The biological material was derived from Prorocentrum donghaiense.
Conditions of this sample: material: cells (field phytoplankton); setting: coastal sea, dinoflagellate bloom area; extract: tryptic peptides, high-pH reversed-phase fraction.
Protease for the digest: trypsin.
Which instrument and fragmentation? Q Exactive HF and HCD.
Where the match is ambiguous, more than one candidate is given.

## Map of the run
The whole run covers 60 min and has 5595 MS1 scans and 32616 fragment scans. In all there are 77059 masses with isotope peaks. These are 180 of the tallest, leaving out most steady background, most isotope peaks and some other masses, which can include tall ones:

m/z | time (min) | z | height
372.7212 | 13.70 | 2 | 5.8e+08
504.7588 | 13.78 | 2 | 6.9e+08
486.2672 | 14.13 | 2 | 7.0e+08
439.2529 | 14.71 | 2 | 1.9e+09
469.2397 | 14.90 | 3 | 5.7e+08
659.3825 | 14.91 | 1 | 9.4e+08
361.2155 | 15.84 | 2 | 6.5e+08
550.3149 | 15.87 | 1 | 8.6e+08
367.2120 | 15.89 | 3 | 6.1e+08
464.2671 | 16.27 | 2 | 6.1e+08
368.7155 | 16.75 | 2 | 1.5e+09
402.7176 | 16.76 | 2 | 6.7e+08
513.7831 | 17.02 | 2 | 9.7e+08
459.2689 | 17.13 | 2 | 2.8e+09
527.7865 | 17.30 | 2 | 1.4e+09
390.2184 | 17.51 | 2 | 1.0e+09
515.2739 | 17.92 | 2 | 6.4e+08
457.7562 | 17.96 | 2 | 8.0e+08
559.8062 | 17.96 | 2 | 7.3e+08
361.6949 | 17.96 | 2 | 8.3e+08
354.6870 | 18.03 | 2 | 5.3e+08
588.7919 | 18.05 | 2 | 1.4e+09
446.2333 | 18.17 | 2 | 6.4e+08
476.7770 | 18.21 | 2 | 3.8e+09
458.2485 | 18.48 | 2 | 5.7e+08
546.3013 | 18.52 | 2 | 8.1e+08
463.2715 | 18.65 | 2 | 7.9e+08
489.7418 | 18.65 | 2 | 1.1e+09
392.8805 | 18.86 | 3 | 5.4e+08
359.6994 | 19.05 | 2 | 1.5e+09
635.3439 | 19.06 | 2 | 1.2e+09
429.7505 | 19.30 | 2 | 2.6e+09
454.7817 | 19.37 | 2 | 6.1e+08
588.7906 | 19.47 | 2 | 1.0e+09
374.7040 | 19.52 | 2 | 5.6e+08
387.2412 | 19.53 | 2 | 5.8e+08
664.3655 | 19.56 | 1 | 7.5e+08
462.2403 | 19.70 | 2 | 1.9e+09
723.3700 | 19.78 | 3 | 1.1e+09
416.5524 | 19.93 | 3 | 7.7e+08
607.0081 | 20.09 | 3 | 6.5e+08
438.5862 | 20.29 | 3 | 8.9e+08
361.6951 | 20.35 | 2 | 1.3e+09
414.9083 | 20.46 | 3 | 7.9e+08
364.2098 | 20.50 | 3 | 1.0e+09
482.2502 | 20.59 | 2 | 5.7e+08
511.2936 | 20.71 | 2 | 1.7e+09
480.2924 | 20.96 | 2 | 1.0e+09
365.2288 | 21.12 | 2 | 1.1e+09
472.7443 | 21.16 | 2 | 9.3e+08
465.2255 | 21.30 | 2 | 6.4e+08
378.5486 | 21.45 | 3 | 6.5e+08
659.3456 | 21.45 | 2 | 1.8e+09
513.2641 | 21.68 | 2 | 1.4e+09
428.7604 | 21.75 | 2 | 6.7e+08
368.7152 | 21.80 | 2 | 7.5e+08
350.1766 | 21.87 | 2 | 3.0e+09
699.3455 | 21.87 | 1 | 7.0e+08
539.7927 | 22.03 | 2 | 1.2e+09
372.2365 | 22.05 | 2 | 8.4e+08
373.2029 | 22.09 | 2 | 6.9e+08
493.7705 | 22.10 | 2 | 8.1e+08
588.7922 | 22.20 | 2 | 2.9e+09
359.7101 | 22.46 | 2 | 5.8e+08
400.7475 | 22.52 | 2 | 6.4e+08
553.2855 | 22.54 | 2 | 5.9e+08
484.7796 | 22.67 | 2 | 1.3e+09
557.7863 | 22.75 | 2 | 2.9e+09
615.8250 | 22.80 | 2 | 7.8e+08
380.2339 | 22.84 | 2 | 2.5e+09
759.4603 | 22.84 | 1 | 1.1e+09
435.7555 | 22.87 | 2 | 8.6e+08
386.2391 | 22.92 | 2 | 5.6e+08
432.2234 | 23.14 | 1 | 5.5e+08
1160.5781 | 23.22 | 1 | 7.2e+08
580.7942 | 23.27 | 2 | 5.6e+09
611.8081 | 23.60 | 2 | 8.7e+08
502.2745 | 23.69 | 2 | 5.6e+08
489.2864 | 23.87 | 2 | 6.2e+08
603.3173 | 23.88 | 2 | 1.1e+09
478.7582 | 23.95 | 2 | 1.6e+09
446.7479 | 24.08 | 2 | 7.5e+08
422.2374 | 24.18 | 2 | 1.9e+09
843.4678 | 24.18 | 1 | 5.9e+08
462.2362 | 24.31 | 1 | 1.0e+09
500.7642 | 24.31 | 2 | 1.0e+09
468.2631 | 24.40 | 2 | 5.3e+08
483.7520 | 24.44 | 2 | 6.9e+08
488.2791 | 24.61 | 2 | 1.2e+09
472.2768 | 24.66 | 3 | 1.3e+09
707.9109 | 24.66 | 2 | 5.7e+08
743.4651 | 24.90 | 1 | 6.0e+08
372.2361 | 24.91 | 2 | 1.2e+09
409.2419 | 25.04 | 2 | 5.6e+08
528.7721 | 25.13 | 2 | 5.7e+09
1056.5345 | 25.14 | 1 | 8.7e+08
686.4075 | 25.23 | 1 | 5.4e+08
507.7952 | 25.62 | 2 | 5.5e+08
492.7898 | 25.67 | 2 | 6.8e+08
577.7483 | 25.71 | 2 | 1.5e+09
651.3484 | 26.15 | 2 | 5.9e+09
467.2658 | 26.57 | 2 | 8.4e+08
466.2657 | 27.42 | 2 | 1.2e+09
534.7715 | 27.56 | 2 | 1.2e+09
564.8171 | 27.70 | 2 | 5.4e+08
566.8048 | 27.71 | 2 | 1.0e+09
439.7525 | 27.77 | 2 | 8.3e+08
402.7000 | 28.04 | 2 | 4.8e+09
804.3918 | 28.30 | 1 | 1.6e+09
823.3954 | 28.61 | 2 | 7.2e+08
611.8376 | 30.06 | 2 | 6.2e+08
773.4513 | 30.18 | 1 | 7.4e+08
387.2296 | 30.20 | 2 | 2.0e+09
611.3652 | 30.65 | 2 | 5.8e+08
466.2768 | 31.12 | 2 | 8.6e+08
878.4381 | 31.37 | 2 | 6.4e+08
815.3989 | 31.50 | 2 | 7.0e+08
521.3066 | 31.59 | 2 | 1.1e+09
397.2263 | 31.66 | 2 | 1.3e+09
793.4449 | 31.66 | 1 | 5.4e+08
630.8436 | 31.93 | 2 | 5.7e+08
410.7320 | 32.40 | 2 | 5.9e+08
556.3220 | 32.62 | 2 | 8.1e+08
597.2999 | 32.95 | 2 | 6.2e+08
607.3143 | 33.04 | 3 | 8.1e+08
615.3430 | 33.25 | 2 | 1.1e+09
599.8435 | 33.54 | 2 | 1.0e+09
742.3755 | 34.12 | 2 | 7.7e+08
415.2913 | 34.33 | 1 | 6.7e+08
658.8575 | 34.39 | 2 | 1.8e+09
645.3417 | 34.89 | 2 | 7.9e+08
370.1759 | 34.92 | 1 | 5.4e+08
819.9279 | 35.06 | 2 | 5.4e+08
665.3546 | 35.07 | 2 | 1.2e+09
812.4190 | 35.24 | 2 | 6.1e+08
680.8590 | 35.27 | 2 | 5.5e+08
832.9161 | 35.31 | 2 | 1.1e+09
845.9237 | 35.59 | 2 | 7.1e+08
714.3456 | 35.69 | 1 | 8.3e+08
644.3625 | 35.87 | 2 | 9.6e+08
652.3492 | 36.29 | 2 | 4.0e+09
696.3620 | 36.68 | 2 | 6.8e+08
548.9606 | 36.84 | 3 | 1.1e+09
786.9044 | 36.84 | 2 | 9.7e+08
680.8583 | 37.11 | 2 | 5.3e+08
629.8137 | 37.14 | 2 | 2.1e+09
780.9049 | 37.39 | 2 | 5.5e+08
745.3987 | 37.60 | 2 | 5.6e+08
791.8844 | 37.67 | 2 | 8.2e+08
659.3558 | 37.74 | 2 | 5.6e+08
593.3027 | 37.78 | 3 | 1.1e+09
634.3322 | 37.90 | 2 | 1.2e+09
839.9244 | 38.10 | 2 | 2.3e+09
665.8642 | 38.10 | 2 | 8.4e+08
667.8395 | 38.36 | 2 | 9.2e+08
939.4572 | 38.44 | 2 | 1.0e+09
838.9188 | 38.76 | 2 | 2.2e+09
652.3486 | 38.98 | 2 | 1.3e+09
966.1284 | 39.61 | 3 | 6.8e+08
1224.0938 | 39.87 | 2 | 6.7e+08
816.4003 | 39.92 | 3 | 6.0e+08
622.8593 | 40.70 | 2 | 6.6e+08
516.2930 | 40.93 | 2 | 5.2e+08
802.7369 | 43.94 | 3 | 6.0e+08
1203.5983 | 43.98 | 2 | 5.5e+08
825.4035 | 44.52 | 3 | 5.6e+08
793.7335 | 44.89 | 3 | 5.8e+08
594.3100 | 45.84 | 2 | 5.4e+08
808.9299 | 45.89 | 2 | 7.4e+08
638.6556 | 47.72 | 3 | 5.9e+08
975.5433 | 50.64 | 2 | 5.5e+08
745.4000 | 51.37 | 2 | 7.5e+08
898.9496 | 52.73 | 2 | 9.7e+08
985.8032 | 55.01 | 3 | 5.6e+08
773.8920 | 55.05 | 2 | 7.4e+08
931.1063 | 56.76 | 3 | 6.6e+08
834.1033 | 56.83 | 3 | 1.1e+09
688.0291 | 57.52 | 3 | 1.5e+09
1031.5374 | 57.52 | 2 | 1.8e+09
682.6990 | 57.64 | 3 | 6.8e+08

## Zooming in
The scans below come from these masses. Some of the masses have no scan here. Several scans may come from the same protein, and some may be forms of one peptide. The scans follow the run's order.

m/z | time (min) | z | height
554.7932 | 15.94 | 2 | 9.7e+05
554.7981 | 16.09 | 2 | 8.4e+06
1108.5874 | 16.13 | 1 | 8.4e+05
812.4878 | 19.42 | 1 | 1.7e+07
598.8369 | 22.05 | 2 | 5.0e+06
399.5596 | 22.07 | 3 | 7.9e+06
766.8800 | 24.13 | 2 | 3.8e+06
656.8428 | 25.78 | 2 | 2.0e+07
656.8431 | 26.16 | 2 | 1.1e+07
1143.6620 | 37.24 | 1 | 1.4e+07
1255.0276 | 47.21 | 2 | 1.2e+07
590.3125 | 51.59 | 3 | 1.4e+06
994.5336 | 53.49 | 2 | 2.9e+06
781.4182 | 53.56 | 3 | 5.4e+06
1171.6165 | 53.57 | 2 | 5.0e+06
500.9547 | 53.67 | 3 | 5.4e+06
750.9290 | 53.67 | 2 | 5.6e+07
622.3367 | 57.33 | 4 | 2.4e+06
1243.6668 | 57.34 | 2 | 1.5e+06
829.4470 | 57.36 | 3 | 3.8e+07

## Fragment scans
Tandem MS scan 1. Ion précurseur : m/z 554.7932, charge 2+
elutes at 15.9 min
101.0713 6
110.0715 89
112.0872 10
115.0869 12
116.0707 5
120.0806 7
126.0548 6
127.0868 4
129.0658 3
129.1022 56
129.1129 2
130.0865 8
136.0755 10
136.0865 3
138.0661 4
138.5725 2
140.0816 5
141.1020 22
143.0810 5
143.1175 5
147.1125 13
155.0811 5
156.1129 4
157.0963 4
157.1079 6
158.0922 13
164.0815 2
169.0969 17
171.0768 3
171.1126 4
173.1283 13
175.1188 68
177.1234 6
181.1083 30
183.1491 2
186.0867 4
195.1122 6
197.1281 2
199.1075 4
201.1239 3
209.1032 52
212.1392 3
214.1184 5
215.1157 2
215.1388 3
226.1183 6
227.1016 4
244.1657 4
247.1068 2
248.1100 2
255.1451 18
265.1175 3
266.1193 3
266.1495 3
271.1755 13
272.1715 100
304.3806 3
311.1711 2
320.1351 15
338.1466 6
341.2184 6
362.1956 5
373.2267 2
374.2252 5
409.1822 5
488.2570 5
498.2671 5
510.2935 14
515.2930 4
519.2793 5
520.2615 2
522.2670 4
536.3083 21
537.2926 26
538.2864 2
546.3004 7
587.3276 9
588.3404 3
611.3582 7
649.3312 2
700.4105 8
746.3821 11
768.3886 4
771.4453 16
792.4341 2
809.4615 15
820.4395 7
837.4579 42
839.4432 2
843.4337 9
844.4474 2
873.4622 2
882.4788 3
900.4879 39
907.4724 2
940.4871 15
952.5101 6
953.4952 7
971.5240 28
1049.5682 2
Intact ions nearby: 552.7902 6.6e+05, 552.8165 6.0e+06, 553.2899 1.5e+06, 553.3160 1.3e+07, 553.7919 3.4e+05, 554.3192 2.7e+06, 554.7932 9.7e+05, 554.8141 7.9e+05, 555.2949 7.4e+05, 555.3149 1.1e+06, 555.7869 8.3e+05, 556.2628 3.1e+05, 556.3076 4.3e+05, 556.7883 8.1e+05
Peak labels: 110.07 imm(H); 112.09 imm(R-NH3); 129.11 imm(R); 157.11 y1-H2O; 158.09 y1-NH3; 175.12 y1; 181.11 a2; 209.10 b2; 215.12 y2-NH3; 311.17 b6^2+; 320.14 b3-H2O; 338.15 b3; 409.18 b4; 488.26 y5; 522.27 b5; 587.33 y6; 700.41 y7; 771.45 y8; 882.48 y9-H2O; 900.49 y9; 971.52 y10
Candidates:
1. HAEALVNAAGR (high)
From: Uncharacterized protein (PCOR1329_LOCUS54866, A0ABN9V5F5, Prorocentrum cordatum)

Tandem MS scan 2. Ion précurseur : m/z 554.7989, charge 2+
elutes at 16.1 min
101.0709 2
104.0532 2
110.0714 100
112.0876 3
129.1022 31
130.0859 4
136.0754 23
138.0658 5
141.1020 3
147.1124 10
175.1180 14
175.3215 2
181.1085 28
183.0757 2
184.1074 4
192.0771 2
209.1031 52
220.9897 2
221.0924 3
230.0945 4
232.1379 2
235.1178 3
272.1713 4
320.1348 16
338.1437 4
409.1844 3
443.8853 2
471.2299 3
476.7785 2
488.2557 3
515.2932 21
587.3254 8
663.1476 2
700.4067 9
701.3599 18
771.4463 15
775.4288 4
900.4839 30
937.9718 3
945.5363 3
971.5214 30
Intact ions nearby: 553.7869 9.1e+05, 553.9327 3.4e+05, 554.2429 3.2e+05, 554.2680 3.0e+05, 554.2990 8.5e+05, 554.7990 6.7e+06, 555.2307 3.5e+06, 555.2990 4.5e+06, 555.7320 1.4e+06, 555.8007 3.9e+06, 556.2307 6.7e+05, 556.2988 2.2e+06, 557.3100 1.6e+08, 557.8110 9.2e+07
The same precursor as scan 1 and at about the same time. The peaks in common include that scan's b4, y1, y5, y6, y7, y8, y9 and y10.
Peak labels: 110.07 imm(H); 112.09 imm(R-NH3); 175.12 y1; 181.11 a2; 209.10 b2; 232.14 y2; 320.13 b3-H2O; 338.14 b3; 409.18 b4; 471.23 y5-NH3; 488.26 y5; 587.33 y6; 700.41 y7; 771.45 y8; 900.48 y9; 971.52 y10
Candidates:
1. HAEALVNAAGR (very high)
From: Uncharacterized protein (PCOR1329_LOCUS54866, A0ABN9V5F5, Prorocentrum cordatum)

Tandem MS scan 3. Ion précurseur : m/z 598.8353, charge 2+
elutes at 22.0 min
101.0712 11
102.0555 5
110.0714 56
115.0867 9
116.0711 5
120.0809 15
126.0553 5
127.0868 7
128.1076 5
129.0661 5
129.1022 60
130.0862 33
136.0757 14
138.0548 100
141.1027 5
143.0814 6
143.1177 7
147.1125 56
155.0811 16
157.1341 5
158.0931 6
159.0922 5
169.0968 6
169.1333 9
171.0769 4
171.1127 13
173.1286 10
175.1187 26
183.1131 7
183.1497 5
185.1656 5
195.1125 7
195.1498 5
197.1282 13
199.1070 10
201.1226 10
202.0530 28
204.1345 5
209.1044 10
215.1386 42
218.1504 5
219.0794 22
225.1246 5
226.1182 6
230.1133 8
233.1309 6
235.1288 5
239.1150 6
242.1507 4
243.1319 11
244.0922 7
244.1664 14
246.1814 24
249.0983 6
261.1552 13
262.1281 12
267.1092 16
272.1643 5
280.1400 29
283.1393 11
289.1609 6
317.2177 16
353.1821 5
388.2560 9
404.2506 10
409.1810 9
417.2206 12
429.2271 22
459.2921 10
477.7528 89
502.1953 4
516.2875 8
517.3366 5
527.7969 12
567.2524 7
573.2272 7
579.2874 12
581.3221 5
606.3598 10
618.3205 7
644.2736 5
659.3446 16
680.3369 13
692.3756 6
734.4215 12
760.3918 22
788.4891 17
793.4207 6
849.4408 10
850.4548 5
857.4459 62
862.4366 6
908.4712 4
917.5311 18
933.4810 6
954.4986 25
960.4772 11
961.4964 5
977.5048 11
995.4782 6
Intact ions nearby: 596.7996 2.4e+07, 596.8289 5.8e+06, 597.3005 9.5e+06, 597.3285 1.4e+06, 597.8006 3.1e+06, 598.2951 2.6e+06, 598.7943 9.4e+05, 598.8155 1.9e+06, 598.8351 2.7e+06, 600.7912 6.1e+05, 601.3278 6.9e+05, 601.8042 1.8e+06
Peak labels: 102.06 imm(E); 110.07 imm(H); 115.09 a2; 129.10 y1-H2O; 130.09 y1-NH3; 143.08 b2; 147.11 y1; 246.18 y2; 262.13 b3-H2O; 280.14 b3; 317.22 y3; 404.25 y4; 409.18 b4; 517.34 y5; 527.80 y10^2+; 567.25 b6; 680.34 b7; 788.49 y8; 793.42 b8; 862.44 b9-H2O; 917.53 y9; 933.48 b10-H2O
Candidates:
1. AAHESAILSAVK (very high)
From: Uncharacterized protein (PCOR1329_LOCUS67157, A0ABN9WGK3, Prorocentrum cordatum)

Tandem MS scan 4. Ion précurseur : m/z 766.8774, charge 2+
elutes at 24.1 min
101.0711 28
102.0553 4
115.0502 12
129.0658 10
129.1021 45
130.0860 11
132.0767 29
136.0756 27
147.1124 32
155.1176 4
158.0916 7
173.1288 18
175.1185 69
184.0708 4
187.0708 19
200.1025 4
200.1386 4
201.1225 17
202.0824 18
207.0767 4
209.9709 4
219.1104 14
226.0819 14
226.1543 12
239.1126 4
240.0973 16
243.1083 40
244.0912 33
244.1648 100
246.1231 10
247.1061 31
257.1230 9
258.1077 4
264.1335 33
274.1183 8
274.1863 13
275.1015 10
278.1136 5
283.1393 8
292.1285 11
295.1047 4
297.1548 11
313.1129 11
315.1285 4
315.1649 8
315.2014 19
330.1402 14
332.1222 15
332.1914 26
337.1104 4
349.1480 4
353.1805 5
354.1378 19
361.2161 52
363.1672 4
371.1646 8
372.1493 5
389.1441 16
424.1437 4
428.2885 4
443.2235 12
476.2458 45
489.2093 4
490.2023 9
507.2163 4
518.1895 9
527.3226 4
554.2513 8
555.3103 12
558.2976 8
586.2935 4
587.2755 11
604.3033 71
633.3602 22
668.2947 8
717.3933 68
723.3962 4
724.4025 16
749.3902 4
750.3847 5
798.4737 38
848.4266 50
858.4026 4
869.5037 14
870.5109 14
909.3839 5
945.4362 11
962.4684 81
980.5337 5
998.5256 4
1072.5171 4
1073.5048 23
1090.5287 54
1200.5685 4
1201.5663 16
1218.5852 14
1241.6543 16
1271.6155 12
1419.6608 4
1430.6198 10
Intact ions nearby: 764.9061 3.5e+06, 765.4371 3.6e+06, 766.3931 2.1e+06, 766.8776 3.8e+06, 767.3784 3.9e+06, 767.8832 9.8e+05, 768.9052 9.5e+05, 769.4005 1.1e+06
Peak labels: 101.07 imm(Q); 158.09 y1-NH3; 173.13 a2; 175.12 y1; 184.07 int. SN-H2O; 201.12 b2; 202.08 int. SN; 243.11 int. NQ; 244.09 int. QD; 257.12 int. QQ; 274.19 y2; 297.15 b3-H2O; 315.16 b3; 330.14 int. SNQ; 361.22 y3; 371.16 int. NQQ; 443.22 b4; 476.25 y4; 554.25 b5-NH3; 586.29 y5-H2O; 587.28 y5-NH3; 604.30 y5; 668.29 b6-NH3; 717.39 y6; 848.43 y7; 945.44 y8-NH3; 962.47 y8; 1072.52 y9-H2O; 1073.50 y9-NH3; 1090.53 y9; 1200.57 y10-H2O; 1201.57 y10-NH3; 1218.59 y10; 1419.66 y12
Candidates:
1. LSNQQNMLQDSVR (very high)
From: type I protein arginine methyltransferase (PCOR1329_LOCUS33849, A0ABN9SZ22, Prorocentrum cordatum)
Probable second peptide in the scan: QYGGEQAPSSVLAPK/2 at m/z 766.39, with 147.11 y1; 244.16 y2; 292.13 b2; 315.20 y3; 349.15 b3; 428.29 y4; 798.47 y8; 869.50 y9

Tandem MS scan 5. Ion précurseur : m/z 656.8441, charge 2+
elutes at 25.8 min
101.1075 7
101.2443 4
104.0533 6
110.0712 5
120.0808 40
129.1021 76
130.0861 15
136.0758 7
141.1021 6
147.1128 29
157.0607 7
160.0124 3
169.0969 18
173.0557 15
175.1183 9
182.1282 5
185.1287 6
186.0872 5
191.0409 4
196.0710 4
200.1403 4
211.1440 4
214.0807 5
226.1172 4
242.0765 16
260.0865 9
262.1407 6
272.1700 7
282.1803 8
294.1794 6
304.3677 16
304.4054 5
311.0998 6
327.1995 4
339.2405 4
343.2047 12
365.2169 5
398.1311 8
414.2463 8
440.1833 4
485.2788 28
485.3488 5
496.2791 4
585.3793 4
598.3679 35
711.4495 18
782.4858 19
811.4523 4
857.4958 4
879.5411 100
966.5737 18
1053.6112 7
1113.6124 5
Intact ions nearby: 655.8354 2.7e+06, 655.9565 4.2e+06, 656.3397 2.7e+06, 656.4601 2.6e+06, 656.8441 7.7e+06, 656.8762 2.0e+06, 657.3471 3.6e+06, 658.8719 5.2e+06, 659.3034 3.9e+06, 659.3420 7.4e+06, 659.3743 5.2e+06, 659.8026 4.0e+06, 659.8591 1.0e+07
Peak labels: 141.10 int. PA-CO; 169.10 int. PA; 173.06 b2; 175.12 y1; 185.13 int. AI; 242.08 b3-H2O; 260.09 b3; 272.17 y2; 282.18 int. PAI; 327.20 int. IAAA; 343.20 y3; 414.25 y4; 485.28 y5; 598.37 y6; 711.45 y7; 782.49 y8; 879.54 y9; 966.57 y10; 1053.61 y11
Candidates:
1. DGSSSPAIIAAAPR (very high)
From: Uncharacterized protein (PCOR1329_LOCUS64433, A0ABN9W6A6, Prorocentrum cordatum)

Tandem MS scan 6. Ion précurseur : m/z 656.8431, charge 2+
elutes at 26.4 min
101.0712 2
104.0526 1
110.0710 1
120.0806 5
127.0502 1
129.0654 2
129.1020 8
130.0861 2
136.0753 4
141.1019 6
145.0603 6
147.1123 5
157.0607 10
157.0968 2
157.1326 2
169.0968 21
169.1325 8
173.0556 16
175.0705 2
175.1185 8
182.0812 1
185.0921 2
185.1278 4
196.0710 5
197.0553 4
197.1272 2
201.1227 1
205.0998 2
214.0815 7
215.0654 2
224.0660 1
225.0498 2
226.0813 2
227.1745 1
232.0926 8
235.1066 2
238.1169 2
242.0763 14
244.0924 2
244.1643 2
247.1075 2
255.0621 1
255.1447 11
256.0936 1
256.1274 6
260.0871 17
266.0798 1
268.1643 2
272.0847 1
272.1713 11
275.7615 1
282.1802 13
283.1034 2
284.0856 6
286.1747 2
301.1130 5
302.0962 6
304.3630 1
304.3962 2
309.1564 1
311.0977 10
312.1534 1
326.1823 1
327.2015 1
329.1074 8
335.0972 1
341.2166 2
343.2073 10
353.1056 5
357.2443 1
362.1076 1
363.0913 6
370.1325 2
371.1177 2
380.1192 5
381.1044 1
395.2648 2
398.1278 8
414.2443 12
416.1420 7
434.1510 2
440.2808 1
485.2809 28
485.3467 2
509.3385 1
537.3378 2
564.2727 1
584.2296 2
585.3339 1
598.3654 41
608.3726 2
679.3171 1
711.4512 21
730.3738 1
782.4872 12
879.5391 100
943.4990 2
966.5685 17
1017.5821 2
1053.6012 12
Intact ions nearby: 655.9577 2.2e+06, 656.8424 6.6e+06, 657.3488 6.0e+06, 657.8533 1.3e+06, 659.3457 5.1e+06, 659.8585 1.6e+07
Same precursor as scan 5. The peaks in common include scan 5's y4, y5, y6, y7, y8, y9, y10 and y11.
Peak labels: 141.10 int. PA-CO; 145.06 a2; 157.06 int. SS-H2O; 157.10 int. SP-CO; 157.13 int. AI-CO; 169.10 int. PA; 173.06 b2; 175.07 int. SS; 175.12 y1; 185.09 int. SP; 185.13 int. AI; 227.17 int. II; 232.09 a3; 238.12 int. SPA-H2O; 242.08 b3-H2O; 255.14 y2-NH3; 256.13 int. SPA; 260.09 b3; 272.17 y2; 282.18 int. PAI; 326.18 y3-NH3; 327.20 int. IAAA; 329.11 b4-H2O; 343.21 y3; 395.26 int. PAII; 414.24 y4; 416.14 b5-H2O; 434.15 b5; 485.28 y5; 537.34 int. PAIIAA; 584.23 b7-H2O; 598.37 y6; 711.45 y7; 782.49 y8; 879.54 y9; 966.57 y10; 1053.60 y11
Candidates:
1. DGSSSPAIIAAAPR (very high)
From: Uncharacterized protein (PCOR1329_LOCUS64433, A0ABN9W6A6, Prorocentrum cordatum)

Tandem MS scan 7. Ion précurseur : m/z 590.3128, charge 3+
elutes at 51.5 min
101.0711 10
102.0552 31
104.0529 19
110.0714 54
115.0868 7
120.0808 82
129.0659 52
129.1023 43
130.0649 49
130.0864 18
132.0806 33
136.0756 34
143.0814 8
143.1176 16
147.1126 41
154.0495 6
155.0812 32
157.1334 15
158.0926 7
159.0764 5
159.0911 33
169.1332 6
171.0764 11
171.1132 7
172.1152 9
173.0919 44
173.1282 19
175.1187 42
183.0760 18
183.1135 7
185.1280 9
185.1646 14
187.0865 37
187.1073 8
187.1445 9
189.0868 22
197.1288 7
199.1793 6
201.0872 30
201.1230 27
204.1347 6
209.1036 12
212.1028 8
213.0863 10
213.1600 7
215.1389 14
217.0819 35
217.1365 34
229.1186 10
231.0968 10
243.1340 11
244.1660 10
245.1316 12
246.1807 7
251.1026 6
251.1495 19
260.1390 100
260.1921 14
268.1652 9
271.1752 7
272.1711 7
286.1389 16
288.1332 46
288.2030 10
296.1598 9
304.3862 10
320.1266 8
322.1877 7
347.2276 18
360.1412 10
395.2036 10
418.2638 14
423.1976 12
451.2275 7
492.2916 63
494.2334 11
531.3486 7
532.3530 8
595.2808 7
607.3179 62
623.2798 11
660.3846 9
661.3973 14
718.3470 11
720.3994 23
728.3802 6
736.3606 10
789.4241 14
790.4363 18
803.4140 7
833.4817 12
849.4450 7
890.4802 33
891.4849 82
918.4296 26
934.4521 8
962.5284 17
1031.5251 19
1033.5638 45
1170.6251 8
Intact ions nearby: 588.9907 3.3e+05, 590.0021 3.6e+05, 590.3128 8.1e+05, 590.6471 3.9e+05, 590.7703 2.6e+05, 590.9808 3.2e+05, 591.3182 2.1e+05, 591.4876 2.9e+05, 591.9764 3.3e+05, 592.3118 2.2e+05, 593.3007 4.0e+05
Peak labels: 102.06 a1; 110.07 imm(H); 120.08 imm(F); 158.09 y1-NH3; 173.09 a2; 175.12 y1; 183.08 b2-H2O; 201.09 b2; 271.18 y2-NH3; 286.14 int. LGD; 288.20 y2; 296.16 b3-H2O; 322.19 int. LHA; 423.20 int. GDLH; 451.23 int. LHAE; 492.29 y4; 607.32 y5; 718.35 b7-H2O; 720.40 y6; 728.38 y13^2+; 736.36 b7; 833.48 y7; 918.43 b9-H2O; 962.53 y8; 1033.56 y9; 1170.63 y10
Candidates:
1. EALGDLHAELLDGFLR (very high)
From: 1,3-beta-glucan synthase component FKS1-like domain-containing protein (PCOR1329_LOCUS12692, A0ABN9QKB2, Prorocentrum cordatum)

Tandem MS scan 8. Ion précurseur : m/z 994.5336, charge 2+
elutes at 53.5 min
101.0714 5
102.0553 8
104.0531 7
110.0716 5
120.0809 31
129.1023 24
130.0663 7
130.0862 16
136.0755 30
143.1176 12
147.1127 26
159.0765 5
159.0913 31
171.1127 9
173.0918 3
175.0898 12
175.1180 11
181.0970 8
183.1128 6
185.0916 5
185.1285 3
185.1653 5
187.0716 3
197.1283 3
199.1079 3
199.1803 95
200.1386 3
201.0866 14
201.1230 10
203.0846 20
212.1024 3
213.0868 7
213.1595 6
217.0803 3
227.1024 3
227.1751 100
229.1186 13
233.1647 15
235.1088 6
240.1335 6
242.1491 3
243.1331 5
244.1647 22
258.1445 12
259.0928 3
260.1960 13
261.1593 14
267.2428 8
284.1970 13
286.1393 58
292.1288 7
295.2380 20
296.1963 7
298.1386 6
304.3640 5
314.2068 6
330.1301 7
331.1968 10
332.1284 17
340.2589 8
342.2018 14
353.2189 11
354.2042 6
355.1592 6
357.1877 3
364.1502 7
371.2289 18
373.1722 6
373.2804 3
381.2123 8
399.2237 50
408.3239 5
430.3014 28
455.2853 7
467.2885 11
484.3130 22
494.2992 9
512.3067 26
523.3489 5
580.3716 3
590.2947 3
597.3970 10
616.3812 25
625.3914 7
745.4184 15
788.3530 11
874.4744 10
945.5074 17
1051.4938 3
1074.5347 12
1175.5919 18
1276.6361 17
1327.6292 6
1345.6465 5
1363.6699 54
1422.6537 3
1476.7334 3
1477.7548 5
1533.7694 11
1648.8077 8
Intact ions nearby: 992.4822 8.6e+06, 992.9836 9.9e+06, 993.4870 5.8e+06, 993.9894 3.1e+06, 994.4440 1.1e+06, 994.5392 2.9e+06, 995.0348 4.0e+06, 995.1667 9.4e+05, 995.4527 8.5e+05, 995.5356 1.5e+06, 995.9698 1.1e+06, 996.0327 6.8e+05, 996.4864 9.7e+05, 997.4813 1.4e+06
Peak labels: 102.06 imm(E); 129.10 y1-H2O; 130.09 y1-NH3; 143.12 int. GI-CO; 147.11 y1; 159.09 imm(W); 171.11 int. GI; 173.09 int. EA-CO; 183.11 int. IS-H2O; 199.18 a2; 201.09 int. EA; 201.12 int. IS; 227.18 b2; 229.12 int. LD; 240.13 int. GIS-H2O; 258.14 int. GIS; 259.09 int. EE; 260.20 y2; 284.20 int. GLI; 286.14 int. LDG; 330.13 int. EAE; 340.26 b3; 342.20 int. LLD; 373.17 int. DGIS; 373.28 y3; 399.22 int. LLDG; 430.30 y4; 455.29 b4; 484.31 a5; 494.30 b5-H2O; 512.31 b5; 597.40 a6; 616.38 y5; 625.39 b6; 745.42 y6; 945.51 y8; 1074.53 y9; 1175.59 y10; 1276.64 y11; 1363.67 y12; 1533.77 y14; 1648.81 y15
Candidates:
1. LLLDGISTTEAEEWGLIK (very high)
From: Uncharacterized protein (PCOR1329_LOCUS85618, A0ABN9YIS1, Prorocentrum cordatum)

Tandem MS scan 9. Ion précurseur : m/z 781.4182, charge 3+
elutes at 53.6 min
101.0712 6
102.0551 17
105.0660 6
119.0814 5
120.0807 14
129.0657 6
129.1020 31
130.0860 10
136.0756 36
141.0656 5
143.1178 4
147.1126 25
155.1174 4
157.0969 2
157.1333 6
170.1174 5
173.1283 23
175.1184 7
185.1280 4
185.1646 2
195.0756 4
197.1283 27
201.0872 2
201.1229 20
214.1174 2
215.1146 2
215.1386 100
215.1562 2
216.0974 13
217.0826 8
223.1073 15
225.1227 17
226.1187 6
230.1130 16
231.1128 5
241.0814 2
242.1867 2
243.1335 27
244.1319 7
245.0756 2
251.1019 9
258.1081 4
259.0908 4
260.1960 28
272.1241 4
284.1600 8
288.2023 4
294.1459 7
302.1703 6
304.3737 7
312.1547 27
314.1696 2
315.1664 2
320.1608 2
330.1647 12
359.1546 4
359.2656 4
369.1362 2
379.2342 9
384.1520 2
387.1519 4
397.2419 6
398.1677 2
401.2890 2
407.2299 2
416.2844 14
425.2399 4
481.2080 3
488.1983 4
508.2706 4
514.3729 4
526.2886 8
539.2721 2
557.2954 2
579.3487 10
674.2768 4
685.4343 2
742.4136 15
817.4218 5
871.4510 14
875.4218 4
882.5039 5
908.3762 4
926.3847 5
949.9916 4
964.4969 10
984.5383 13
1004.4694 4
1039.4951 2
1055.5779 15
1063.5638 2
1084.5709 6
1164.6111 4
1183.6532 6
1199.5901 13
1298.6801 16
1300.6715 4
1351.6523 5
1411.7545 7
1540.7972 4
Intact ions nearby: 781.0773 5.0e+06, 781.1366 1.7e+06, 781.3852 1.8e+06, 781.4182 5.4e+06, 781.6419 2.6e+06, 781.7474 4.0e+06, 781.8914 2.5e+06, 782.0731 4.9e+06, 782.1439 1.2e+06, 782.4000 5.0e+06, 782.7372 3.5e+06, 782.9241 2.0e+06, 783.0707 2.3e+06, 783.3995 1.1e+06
Peak labels: 101.07 imm(Q); 102.06 a1; 129.10 y1-H2O; 130.09 y1-NH3; 136.08 imm(Y); 147.11 y1; 157.10 int. GV; 157.13 int. AL-CO; 173.13 int. LS-CO; 185.13 int. AL; 201.12 int. LS; 215.14 a2; 225.12 b2-H2O; 230.11 int. TQ; 241.08 int. EE-H2O; 242.19 y2-H2O; 243.13 b2; 258.11 int. QE; 259.09 int. EE; 260.20 y2; 302.17 a3; 312.15 b3-H2O; 314.17 int. ALE; 315.17 int. DKA; 320.16 int. YGV; 330.16 b3; 359.15 int. TQE; 359.27 y3; 384.15 int. YYG; 387.15 int. QEE; 416.28 y4; 425.24 b4-H2O; 488.20 int. TQEE; 526.29 b5-H2O; 579.35 y5; 742.41 y6; 871.45 y7; 949.99 y16^2+; 984.54 y8; 1055.58 y9; 1183.65 y10; 1298.68 y11; 1540.80 y13
Candidates:
1. ELSLTQEELDKALEYYGVLK isolated at M+1 (high)
From: Uncharacterized protein (PCOR1329_LOCUS62020, A0ABN9W002, Prorocentrum cordatum)

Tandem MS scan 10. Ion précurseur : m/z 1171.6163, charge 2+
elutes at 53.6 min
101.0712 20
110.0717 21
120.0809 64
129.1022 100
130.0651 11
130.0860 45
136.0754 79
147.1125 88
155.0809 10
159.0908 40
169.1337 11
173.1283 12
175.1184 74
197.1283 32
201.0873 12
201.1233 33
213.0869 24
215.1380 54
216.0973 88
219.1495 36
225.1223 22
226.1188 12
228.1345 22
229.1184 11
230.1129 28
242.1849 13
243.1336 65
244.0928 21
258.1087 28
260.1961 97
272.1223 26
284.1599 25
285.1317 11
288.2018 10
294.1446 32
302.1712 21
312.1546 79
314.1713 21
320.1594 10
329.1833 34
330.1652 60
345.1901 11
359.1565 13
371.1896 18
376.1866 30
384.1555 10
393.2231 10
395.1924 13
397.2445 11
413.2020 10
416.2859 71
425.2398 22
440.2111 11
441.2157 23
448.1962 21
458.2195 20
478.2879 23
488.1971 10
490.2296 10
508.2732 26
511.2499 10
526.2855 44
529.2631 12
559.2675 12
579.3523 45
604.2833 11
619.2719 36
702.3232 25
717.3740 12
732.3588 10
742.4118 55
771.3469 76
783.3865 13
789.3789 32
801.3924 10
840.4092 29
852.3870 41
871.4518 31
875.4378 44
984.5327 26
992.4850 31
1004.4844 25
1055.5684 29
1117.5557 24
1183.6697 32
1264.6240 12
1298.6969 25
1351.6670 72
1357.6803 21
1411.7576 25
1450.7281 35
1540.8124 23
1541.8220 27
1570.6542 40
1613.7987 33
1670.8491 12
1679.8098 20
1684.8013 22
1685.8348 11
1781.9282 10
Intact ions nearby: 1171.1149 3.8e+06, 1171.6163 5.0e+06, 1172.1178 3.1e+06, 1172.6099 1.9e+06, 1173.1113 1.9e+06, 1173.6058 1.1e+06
Peak labels: 101.07 imm(Q); 129.10 y1-H2O; 130.09 y1-NH3; 136.08 imm(Y); 147.11 y1; 215.14 a2; 225.12 b2-H2O; 242.18 y2-H2O; 243.13 b2; 260.20 y2; 302.17 a3; 312.15 b3-H2O; 314.17 int. ALE; 320.16 int. YGV; 330.17 b3; 359.16 int. TQE; 384.16 int. YYG; 416.29 y4; 425.24 b4-H2O; 488.20 int. TQEE; 526.29 b5-H2O; 579.35 y5; 742.41 y6; 783.39 b7-H2O; 801.39 b7; 871.45 y7; 984.53 y8; 1055.57 y9; 1183.67 y10; 1298.70 y11; 1357.68 b12; 1540.81 y13; 1541.82 y13 M+1
Candidates:
1. ELSLTQEELDKALEYYGVLK isolated at M+1 (very high)
From: Uncharacterized protein (PCOR1329_LOCUS62020, A0ABN9W002, Prorocentrum cordatum)

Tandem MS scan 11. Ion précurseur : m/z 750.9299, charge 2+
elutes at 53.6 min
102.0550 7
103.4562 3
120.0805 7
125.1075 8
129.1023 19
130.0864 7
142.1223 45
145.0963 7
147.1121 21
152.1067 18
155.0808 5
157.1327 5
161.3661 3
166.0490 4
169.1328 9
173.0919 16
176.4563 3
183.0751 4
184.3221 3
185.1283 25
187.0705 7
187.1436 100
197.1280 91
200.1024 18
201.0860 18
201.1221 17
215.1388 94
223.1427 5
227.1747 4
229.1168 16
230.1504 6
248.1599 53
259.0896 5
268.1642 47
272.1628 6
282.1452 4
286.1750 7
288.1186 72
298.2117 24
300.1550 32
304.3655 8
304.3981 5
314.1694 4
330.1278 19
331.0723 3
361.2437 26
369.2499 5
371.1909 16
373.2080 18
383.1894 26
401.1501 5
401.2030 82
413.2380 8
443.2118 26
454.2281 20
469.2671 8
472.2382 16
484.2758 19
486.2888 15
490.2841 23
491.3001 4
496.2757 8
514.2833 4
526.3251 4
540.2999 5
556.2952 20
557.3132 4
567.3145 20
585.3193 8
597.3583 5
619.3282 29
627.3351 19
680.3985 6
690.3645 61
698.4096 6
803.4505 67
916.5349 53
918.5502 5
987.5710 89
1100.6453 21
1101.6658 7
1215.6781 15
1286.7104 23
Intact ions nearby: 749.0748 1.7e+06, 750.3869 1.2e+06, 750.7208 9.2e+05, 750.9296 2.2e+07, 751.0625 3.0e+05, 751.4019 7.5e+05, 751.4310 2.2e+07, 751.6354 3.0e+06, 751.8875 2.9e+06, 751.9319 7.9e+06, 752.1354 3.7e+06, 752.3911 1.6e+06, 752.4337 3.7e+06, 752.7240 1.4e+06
Peak labels: 102.06 imm(E); 129.10 y1-H2O; 130.09 y1-NH3; 145.10 int. TA-CO; 147.11 y1; 155.08 int. TA-H2O; 157.13 int. IA-CO; 173.09 int. TA; 183.08 int. AE-H2O; 185.13 int. IA; 187.07 int. AD; 187.14 a2; 197.13 b2-H2O; 201.09 int. AE; 201.12 int. DI-CO; 215.14 b2; 227.17 int. LL; 229.12 int. DI; 230.15 y2-H2O; 248.16 y2; 259.09 int. EE; 268.16 b3-H2O; 286.18 b3; 288.12 int. TAD; 298.21 int. IAL; 300.16 int. ADI; 314.17 int. LAE; 330.13 int. AEE; 361.24 y3; 369.25 int. ALLA; 371.19 int. ADIA; 373.21 a4; 383.19 b4-H2O; 401.20 b4; 413.24 int. DIAL; 443.21 int. LAEE; 486.29 a5; 490.28 y4; 496.28 b5-H2O; 514.28 b5; 567.31 b6-H2O; 585.32 b6; 619.33 y5; 680.40 b7-H2O; 690.36 y6; 698.41 b7; 803.45 y7; 916.53 y8; 987.57 y9; 1100.65 y10; 1215.68 y11; 1286.71 y12
Candidates:
1. LTADIALLAEEITK (very high)
From: Uncharacterized protein (PCOR1329_LOCUS62020, A0ABN9W002, Prorocentrum cordatum)

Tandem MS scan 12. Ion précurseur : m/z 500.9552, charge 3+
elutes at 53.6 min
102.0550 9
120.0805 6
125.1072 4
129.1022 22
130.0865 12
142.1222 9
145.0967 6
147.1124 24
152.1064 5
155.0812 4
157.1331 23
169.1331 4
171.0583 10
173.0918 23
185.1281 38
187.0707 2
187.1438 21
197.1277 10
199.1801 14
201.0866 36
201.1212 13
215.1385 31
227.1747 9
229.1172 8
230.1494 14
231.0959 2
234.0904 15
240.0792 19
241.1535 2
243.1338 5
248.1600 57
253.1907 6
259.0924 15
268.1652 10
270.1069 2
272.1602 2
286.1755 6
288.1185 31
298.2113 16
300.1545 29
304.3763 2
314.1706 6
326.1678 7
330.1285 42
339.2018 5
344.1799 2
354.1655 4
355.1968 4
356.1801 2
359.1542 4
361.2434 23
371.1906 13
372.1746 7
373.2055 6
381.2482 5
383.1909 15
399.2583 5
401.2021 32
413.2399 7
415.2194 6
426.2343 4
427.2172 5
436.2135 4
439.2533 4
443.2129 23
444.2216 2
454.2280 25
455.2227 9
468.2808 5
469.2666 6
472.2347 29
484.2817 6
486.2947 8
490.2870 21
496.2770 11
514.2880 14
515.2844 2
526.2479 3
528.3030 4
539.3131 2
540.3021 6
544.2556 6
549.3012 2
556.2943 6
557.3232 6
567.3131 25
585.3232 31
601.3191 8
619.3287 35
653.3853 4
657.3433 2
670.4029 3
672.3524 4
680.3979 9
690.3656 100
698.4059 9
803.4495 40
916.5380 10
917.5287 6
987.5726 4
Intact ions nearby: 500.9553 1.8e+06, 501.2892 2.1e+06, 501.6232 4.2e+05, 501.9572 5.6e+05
The same neutral mass as scan 11, in a different charge state and at about the same time. The peaks in common include scan 11's y2, y3, y4, y5, y6, y7, y8 and y9.
Peak labels: 102.06 imm(E); 129.10 y1-H2O; 130.09 y1-NH3; 145.10 int. TA-CO; 147.11 y1; 155.08 int. TA-H2O; 157.13 int. IA-CO; 173.09 int. TA; 185.13 int. IA; 187.07 int. AD; 187.14 a2; 197.13 b2-H2O; 199.18 int. LL-CO; 201.09 int. AE; 201.12 int. DI-CO; 215.14 b2; 227.17 int. LL; 229.12 int. DI; 230.15 y2-H2O; 231.10 int. EE-CO; 243.13 int. EI; 248.16 y2; 259.09 int. EE; 268.17 b3-H2O; 270.11 int. TAD-H2O; 286.18 b3; 288.12 int. TAD; 298.21 int. IAL; 300.15 int. ADI; 314.17 int. LAE; 326.17 int. EIT-H2O; 330.13 int. AEE; 344.18 int. EIT; 354.17 int. EEI-H2O; 361.24 y3; 371.19 int. ADIA; 372.17 int. EEI; 373.21 a4; 383.19 b4-H2O; 401.20 b4; 413.24 int. DIAL; 443.21 int. LAEE; 486.29 a5; 490.29 y4; 496.28 b5-H2O; 514.29 b5; 567.31 b6-H2O; 585.32 b6; 601.32 y5-H2O; 619.33 y5; 672.35 y6-H2O; 680.40 b7-H2O; 690.37 y6; 698.41 b7; 803.45 y7; 916.54 y8; 987.57 y9
Candidates:
1. LTADIALLAEEITK (very high)
From: Uncharacterized protein (PCOR1329_LOCUS62020, A0ABN9W002, Prorocentrum cordatum)

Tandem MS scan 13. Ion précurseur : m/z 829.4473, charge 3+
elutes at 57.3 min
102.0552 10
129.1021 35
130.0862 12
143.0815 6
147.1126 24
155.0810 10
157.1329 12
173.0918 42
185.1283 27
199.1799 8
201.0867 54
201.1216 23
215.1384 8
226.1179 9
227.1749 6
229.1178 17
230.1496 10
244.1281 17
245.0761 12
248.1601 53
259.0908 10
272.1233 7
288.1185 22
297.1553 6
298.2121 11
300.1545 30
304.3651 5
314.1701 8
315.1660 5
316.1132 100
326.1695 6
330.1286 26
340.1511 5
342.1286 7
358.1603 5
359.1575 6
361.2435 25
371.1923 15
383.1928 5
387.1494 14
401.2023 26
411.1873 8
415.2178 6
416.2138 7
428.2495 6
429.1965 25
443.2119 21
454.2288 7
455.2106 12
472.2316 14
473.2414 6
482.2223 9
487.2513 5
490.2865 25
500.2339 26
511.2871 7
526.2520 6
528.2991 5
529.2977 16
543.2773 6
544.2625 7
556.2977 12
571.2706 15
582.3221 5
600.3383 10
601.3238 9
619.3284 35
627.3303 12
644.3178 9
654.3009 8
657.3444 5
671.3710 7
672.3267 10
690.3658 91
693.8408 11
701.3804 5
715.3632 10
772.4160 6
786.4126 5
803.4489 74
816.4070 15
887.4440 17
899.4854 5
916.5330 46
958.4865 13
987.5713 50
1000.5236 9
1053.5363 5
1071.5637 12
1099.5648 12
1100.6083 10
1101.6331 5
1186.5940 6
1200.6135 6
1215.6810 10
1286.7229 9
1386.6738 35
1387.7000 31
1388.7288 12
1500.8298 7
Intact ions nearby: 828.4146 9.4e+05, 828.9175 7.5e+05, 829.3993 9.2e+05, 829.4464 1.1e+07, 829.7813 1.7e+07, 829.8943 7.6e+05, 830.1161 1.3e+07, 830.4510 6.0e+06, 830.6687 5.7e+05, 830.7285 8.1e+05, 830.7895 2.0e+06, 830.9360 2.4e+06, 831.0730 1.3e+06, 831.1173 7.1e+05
Compared with scan 11, this peptide measures about 985.47 Da heavier. Shared peaks include that scan's y4, y5, y6, y7, y8, y9, y11 and y12. Shifted by that mass: that scan's b2 to 1200.61 (b12 here), b4 to 1386.67 (b14 here).
Peak labels: 102.06 imm(E); 129.10 y1-H2O; 130.09 y1-NH3; 143.08 int. AA; 147.11 y1; 157.13 int. LA-CO; 173.09 a2; 185.13 int. LA; 199.18 int. LL-CO; 201.09 b2; 201.12 int. DL-CO; 215.14 int. LT; 227.17 int. LL; 229.12 int. DL; 230.15 y2-H2O; 244.13 int. DK; 245.08 int. ED; 248.16 y2; 259.09 int. EE; 288.12 a3; 298.21 int. IAL; 300.15 int. DLA; 314.17 int. LAE; 315.17 int. ADK; 316.11 b3; 330.13 int. AEE; 340.15 int. EDL-H2O; 358.16 int. EDL; 359.16 int. ATAD; 361.24 y3; 371.19 int. DLAA; 401.20 a4; 411.19 b4-H2O; 416.21 int. TADK; 428.25 int. ADKL; 429.20 b4; 443.21 int. LAEE; 482.22 b5-H2O; 490.29 y4; 500.23 b5; 543.28 a6; 571.27 b6; 601.32 y5-H2O; 619.33 y5; 690.37 y6; 693.84 b14^2+; 803.45 y7; 916.53 y8; 987.57 y9; 1071.56 a11; 1099.56 b11; 1200.61 b12; 1215.68 y11; 1286.72 y12; 1386.67 b14
Candidates:
1. AEDLAATADKLTADIALLAEEITK (very high)
From: Uncharacterized protein (PCOR1329_LOCUS62020, A0ABN9W002, Prorocentrum cordatum)

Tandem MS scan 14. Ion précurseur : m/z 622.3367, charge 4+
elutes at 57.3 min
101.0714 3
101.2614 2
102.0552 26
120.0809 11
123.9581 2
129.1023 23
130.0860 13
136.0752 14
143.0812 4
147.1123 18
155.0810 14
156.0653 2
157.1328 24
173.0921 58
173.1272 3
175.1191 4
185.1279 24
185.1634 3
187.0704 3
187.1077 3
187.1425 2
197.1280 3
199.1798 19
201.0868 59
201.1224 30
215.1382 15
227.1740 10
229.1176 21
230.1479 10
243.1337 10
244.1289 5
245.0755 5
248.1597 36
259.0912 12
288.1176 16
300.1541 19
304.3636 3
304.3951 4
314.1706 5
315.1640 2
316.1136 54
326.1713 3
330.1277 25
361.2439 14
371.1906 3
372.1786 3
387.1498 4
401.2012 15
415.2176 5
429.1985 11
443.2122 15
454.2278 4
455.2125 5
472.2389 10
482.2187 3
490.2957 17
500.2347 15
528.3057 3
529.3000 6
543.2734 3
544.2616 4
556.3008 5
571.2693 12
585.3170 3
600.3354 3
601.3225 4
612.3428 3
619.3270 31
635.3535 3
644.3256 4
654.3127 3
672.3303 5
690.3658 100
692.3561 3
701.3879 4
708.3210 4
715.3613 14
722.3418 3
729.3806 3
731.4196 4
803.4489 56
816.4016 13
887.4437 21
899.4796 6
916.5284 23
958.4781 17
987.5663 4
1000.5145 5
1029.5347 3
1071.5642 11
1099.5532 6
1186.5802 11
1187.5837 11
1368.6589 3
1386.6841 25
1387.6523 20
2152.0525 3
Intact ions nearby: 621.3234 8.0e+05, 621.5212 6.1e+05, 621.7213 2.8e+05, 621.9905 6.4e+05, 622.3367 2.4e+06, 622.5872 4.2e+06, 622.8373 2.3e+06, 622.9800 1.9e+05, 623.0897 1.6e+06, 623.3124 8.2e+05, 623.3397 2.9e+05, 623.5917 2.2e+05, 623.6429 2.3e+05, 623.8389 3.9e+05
Same neutral mass as scan 13, in a different charge state and at about the same time. The peaks in common include scan 13's y2, y3, y4, y5, y6, y7, y8 and y9.
Peak labels: 102.06 imm(E); 129.10 y1-H2O; 130.09 y1-NH3; 143.08 int. AA; 147.11 y1; 157.13 int. LA-CO; 173.09 a2; 185.13 int. LA; 187.07 int. AD; 187.14 int. LT-CO; 197.13 int. LT-H2O; 199.18 int. LL-CO; 201.09 b2; 201.12 int. DL-CO; 215.14 int. LT; 227.17 int. LL; 229.12 int. DL; 230.15 y2-H2O; 243.13 int. EI; 244.13 int. DK; 245.08 int. ED; 248.16 y2; 259.09 int. EE; 288.12 a3; 300.15 int. DLA; 314.17 int. LAE; 315.16 int. ADK; 316.11 b3; 330.13 int. AEE; 361.24 y3; 371.19 int. DLAA; 372.18 int. EEI; 401.20 a4; 429.20 b4; 443.21 int. LAEE; 472.24 a5; 482.22 b5-H2O; 490.30 y4; 500.23 b5; 543.27 a6; 571.27 b6; 601.32 y5-H2O; 619.33 y5; 635.35 y12-NH3^2+; 644.33 a7; 654.31 b7-H2O; 672.33 b7; 690.37 y6; 803.45 y7; 899.48 y17-NH3^2+; 916.53 y8; 987.57 y9; 1071.56 a11; 1099.55 b11; 1368.66 b14-H2O; 1386.68 b14
Candidates:
1. AEDLAATADKLTADIALLAEEITK (very high)
From: Uncharacterized protein (PCOR1329_LOCUS62020, A0ABN9W002, Prorocentrum cordatum)

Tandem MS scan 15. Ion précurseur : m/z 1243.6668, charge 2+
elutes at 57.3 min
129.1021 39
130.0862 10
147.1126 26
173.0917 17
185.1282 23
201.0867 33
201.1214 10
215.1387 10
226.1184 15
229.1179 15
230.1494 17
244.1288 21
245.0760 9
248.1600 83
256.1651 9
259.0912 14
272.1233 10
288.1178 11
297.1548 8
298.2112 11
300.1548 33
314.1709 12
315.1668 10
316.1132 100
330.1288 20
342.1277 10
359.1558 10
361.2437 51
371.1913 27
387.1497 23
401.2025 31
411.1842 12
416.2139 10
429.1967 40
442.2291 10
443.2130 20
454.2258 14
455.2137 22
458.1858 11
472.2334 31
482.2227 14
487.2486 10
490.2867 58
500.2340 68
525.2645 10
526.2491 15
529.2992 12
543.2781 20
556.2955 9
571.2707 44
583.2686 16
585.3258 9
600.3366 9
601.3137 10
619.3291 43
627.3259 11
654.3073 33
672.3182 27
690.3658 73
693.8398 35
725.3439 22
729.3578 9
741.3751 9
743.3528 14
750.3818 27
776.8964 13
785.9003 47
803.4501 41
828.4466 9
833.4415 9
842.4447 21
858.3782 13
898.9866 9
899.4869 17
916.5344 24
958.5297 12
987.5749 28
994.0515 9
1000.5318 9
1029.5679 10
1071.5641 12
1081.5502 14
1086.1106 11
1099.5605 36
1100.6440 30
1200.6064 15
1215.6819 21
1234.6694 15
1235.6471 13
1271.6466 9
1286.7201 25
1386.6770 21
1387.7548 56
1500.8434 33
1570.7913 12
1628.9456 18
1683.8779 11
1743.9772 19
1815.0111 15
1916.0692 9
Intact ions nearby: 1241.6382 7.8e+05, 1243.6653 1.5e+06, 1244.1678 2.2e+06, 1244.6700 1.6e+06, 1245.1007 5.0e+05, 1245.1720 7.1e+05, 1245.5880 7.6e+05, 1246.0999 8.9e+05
Same neutral mass as scan 13, at another charge and at about the same time. Recurring here: scan 13's y4, y5, y6, y7, y8, y9, y11 and y12.
Peak labels: 129.10 y1-H2O; 130.09 y1-NH3; 147.11 y1; 173.09 a2; 185.13 int. LA; 201.09 b2; 201.12 int. DL-CO; 215.14 int. LT; 229.12 int. DL; 230.15 y2-H2O; 244.13 int. DK; 245.08 int. ED; 248.16 y2; 256.17 int. LAA; 259.09 int. EE; 288.12 a3; 298.21 int. IAL; 300.15 int. DLA; 314.17 int. LAE; 315.17 int. ADK; 316.11 b3; 330.13 int. AEE; 359.16 int. ATAD; 361.24 y3; 371.19 int. DLAA; 401.20 a4; 411.18 b4-H2O; 416.21 int. TADK; 429.20 b4; 443.21 int. LAEE; 482.22 b5-H2O; 490.29 y4; 500.23 b5; 543.28 a6; 571.27 b6; 601.31 y5-H2O; 619.33 y5; 627.33 b13-H2O^2+; 654.31 b7-H2O; 672.32 b7; 690.37 y6; 693.84 b14^2+; 725.34 b8-H2O; 741.38 b15-H2O^2+; 743.35 b8; 750.38 b15^2+; 776.90 b16-H2O^2+; 785.90 b16^2+; 803.45 y7; 833.44 b17-H2O^2+; 842.44 b17^2+; 858.38 b9; 898.99 b18^2+; 899.49 y17-NH3^2+; 916.53 y8; 958.53 y18^2+; 987.57 y9; 994.05 y19^2+; 1029.57 y20^2+; 1071.56 a11; 1081.55 b11-H2O; 1086.11 y21^2+; 1099.56 b11; 1200.61 b12; 1215.68 y11; 1234.67 p-H2O^2+; 1271.65 b13; 1286.72 y12; 1386.68 b14; 1387.75 y13; 1500.84 y14; 1570.79 b16; 1628.95 y15; 1683.88 b17; 1743.98 y16; 1815.01 y17; 1916.07 y18
Candidates:
1. AEDLAATADKLTADIALLAEEITK (very high)
From: Uncharacterized protein (PCOR1329_LOCUS62020, A0ABN9W002, Prorocentrum cordatum)

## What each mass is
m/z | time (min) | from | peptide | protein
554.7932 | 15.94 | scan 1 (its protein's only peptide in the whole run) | HAEALVNAAGR | Uncharacterized protein (A0ABN9V5F5) (rests on one peptide)
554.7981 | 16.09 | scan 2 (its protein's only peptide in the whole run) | HAEALVNAAGR | Uncharacterized protein (A0ABN9V5F5) (rests on one peptide)
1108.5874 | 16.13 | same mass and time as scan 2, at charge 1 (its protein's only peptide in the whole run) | HAEALVNAAGR | Uncharacterized protein (A0ABN9V5F5) (rests on one peptide)
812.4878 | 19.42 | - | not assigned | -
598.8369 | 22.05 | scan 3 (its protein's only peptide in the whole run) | AAHESAILSAVK | Uncharacterized protein (A0ABN9WGK3) (rests on one peptide)
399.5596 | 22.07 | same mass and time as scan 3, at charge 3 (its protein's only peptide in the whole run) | AAHESAILSAVK | Uncharacterized protein (A0ABN9WGK3) (rests on one peptide)
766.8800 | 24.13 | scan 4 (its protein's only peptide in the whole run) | LSNQQNMLQDSVR | type I protein arginine methyltransferase (A0ABN9SZ22) (rests on one peptide)
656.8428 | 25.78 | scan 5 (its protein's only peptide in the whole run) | DGSSSPAIIAAAPR | Uncharacterized protein (A0ABN9W6A6) (rests on one peptide)
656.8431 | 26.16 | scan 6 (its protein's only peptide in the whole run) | DGSSSPAIIAAAPR | Uncharacterized protein (A0ABN9W6A6) (rests on one peptide)
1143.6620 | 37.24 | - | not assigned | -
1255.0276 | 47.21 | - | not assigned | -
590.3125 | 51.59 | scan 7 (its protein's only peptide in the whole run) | EALGDLHAELLDGFLR | 1,3-beta-glucan synthase component FKS1-like domain-containing protein (A0ABN9QKB2) (rests on one peptide)
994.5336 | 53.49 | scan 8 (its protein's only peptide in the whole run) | LLLDGISTTEAEEWGLIK | Uncharacterized protein (A0ABN9YIS1) (rests on one peptide)
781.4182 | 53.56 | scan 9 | ELSLTQEELDKALEYYGVLK isolated at M+1 | Uncharacterized protein (A0ABN9W002)
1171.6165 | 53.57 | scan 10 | ELSLTQEELDKALEYYGVLK isolated at M+1 | Uncharacterized protein (A0ABN9W002)
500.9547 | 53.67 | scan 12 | LTADIALLAEEITK | Uncharacterized protein (A0ABN9W002)
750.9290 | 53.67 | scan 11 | LTADIALLAEEITK | Uncharacterized protein (A0ABN9W002)
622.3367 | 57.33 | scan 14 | AEDLAATADKLTADIALLAEEITK | Uncharacterized protein (A0ABN9W002)
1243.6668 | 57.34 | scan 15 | AEDLAATADKLTADIALLAEEITK | Uncharacterized protein (A0ABN9W002)
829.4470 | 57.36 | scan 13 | AEDLAATADKLTADIALLAEEITK | Uncharacterized protein (A0ABN9W002)

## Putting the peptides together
- Scans 9, 10, 11, 12, 13, 14 and 15: 3 peptides of Uncharacterized protein (PCOR1329_LOCUS62020, A0ABN9W002, Prorocentrum cordatum). These scans cover residues 32-55 and 195-214 of its 251 residues.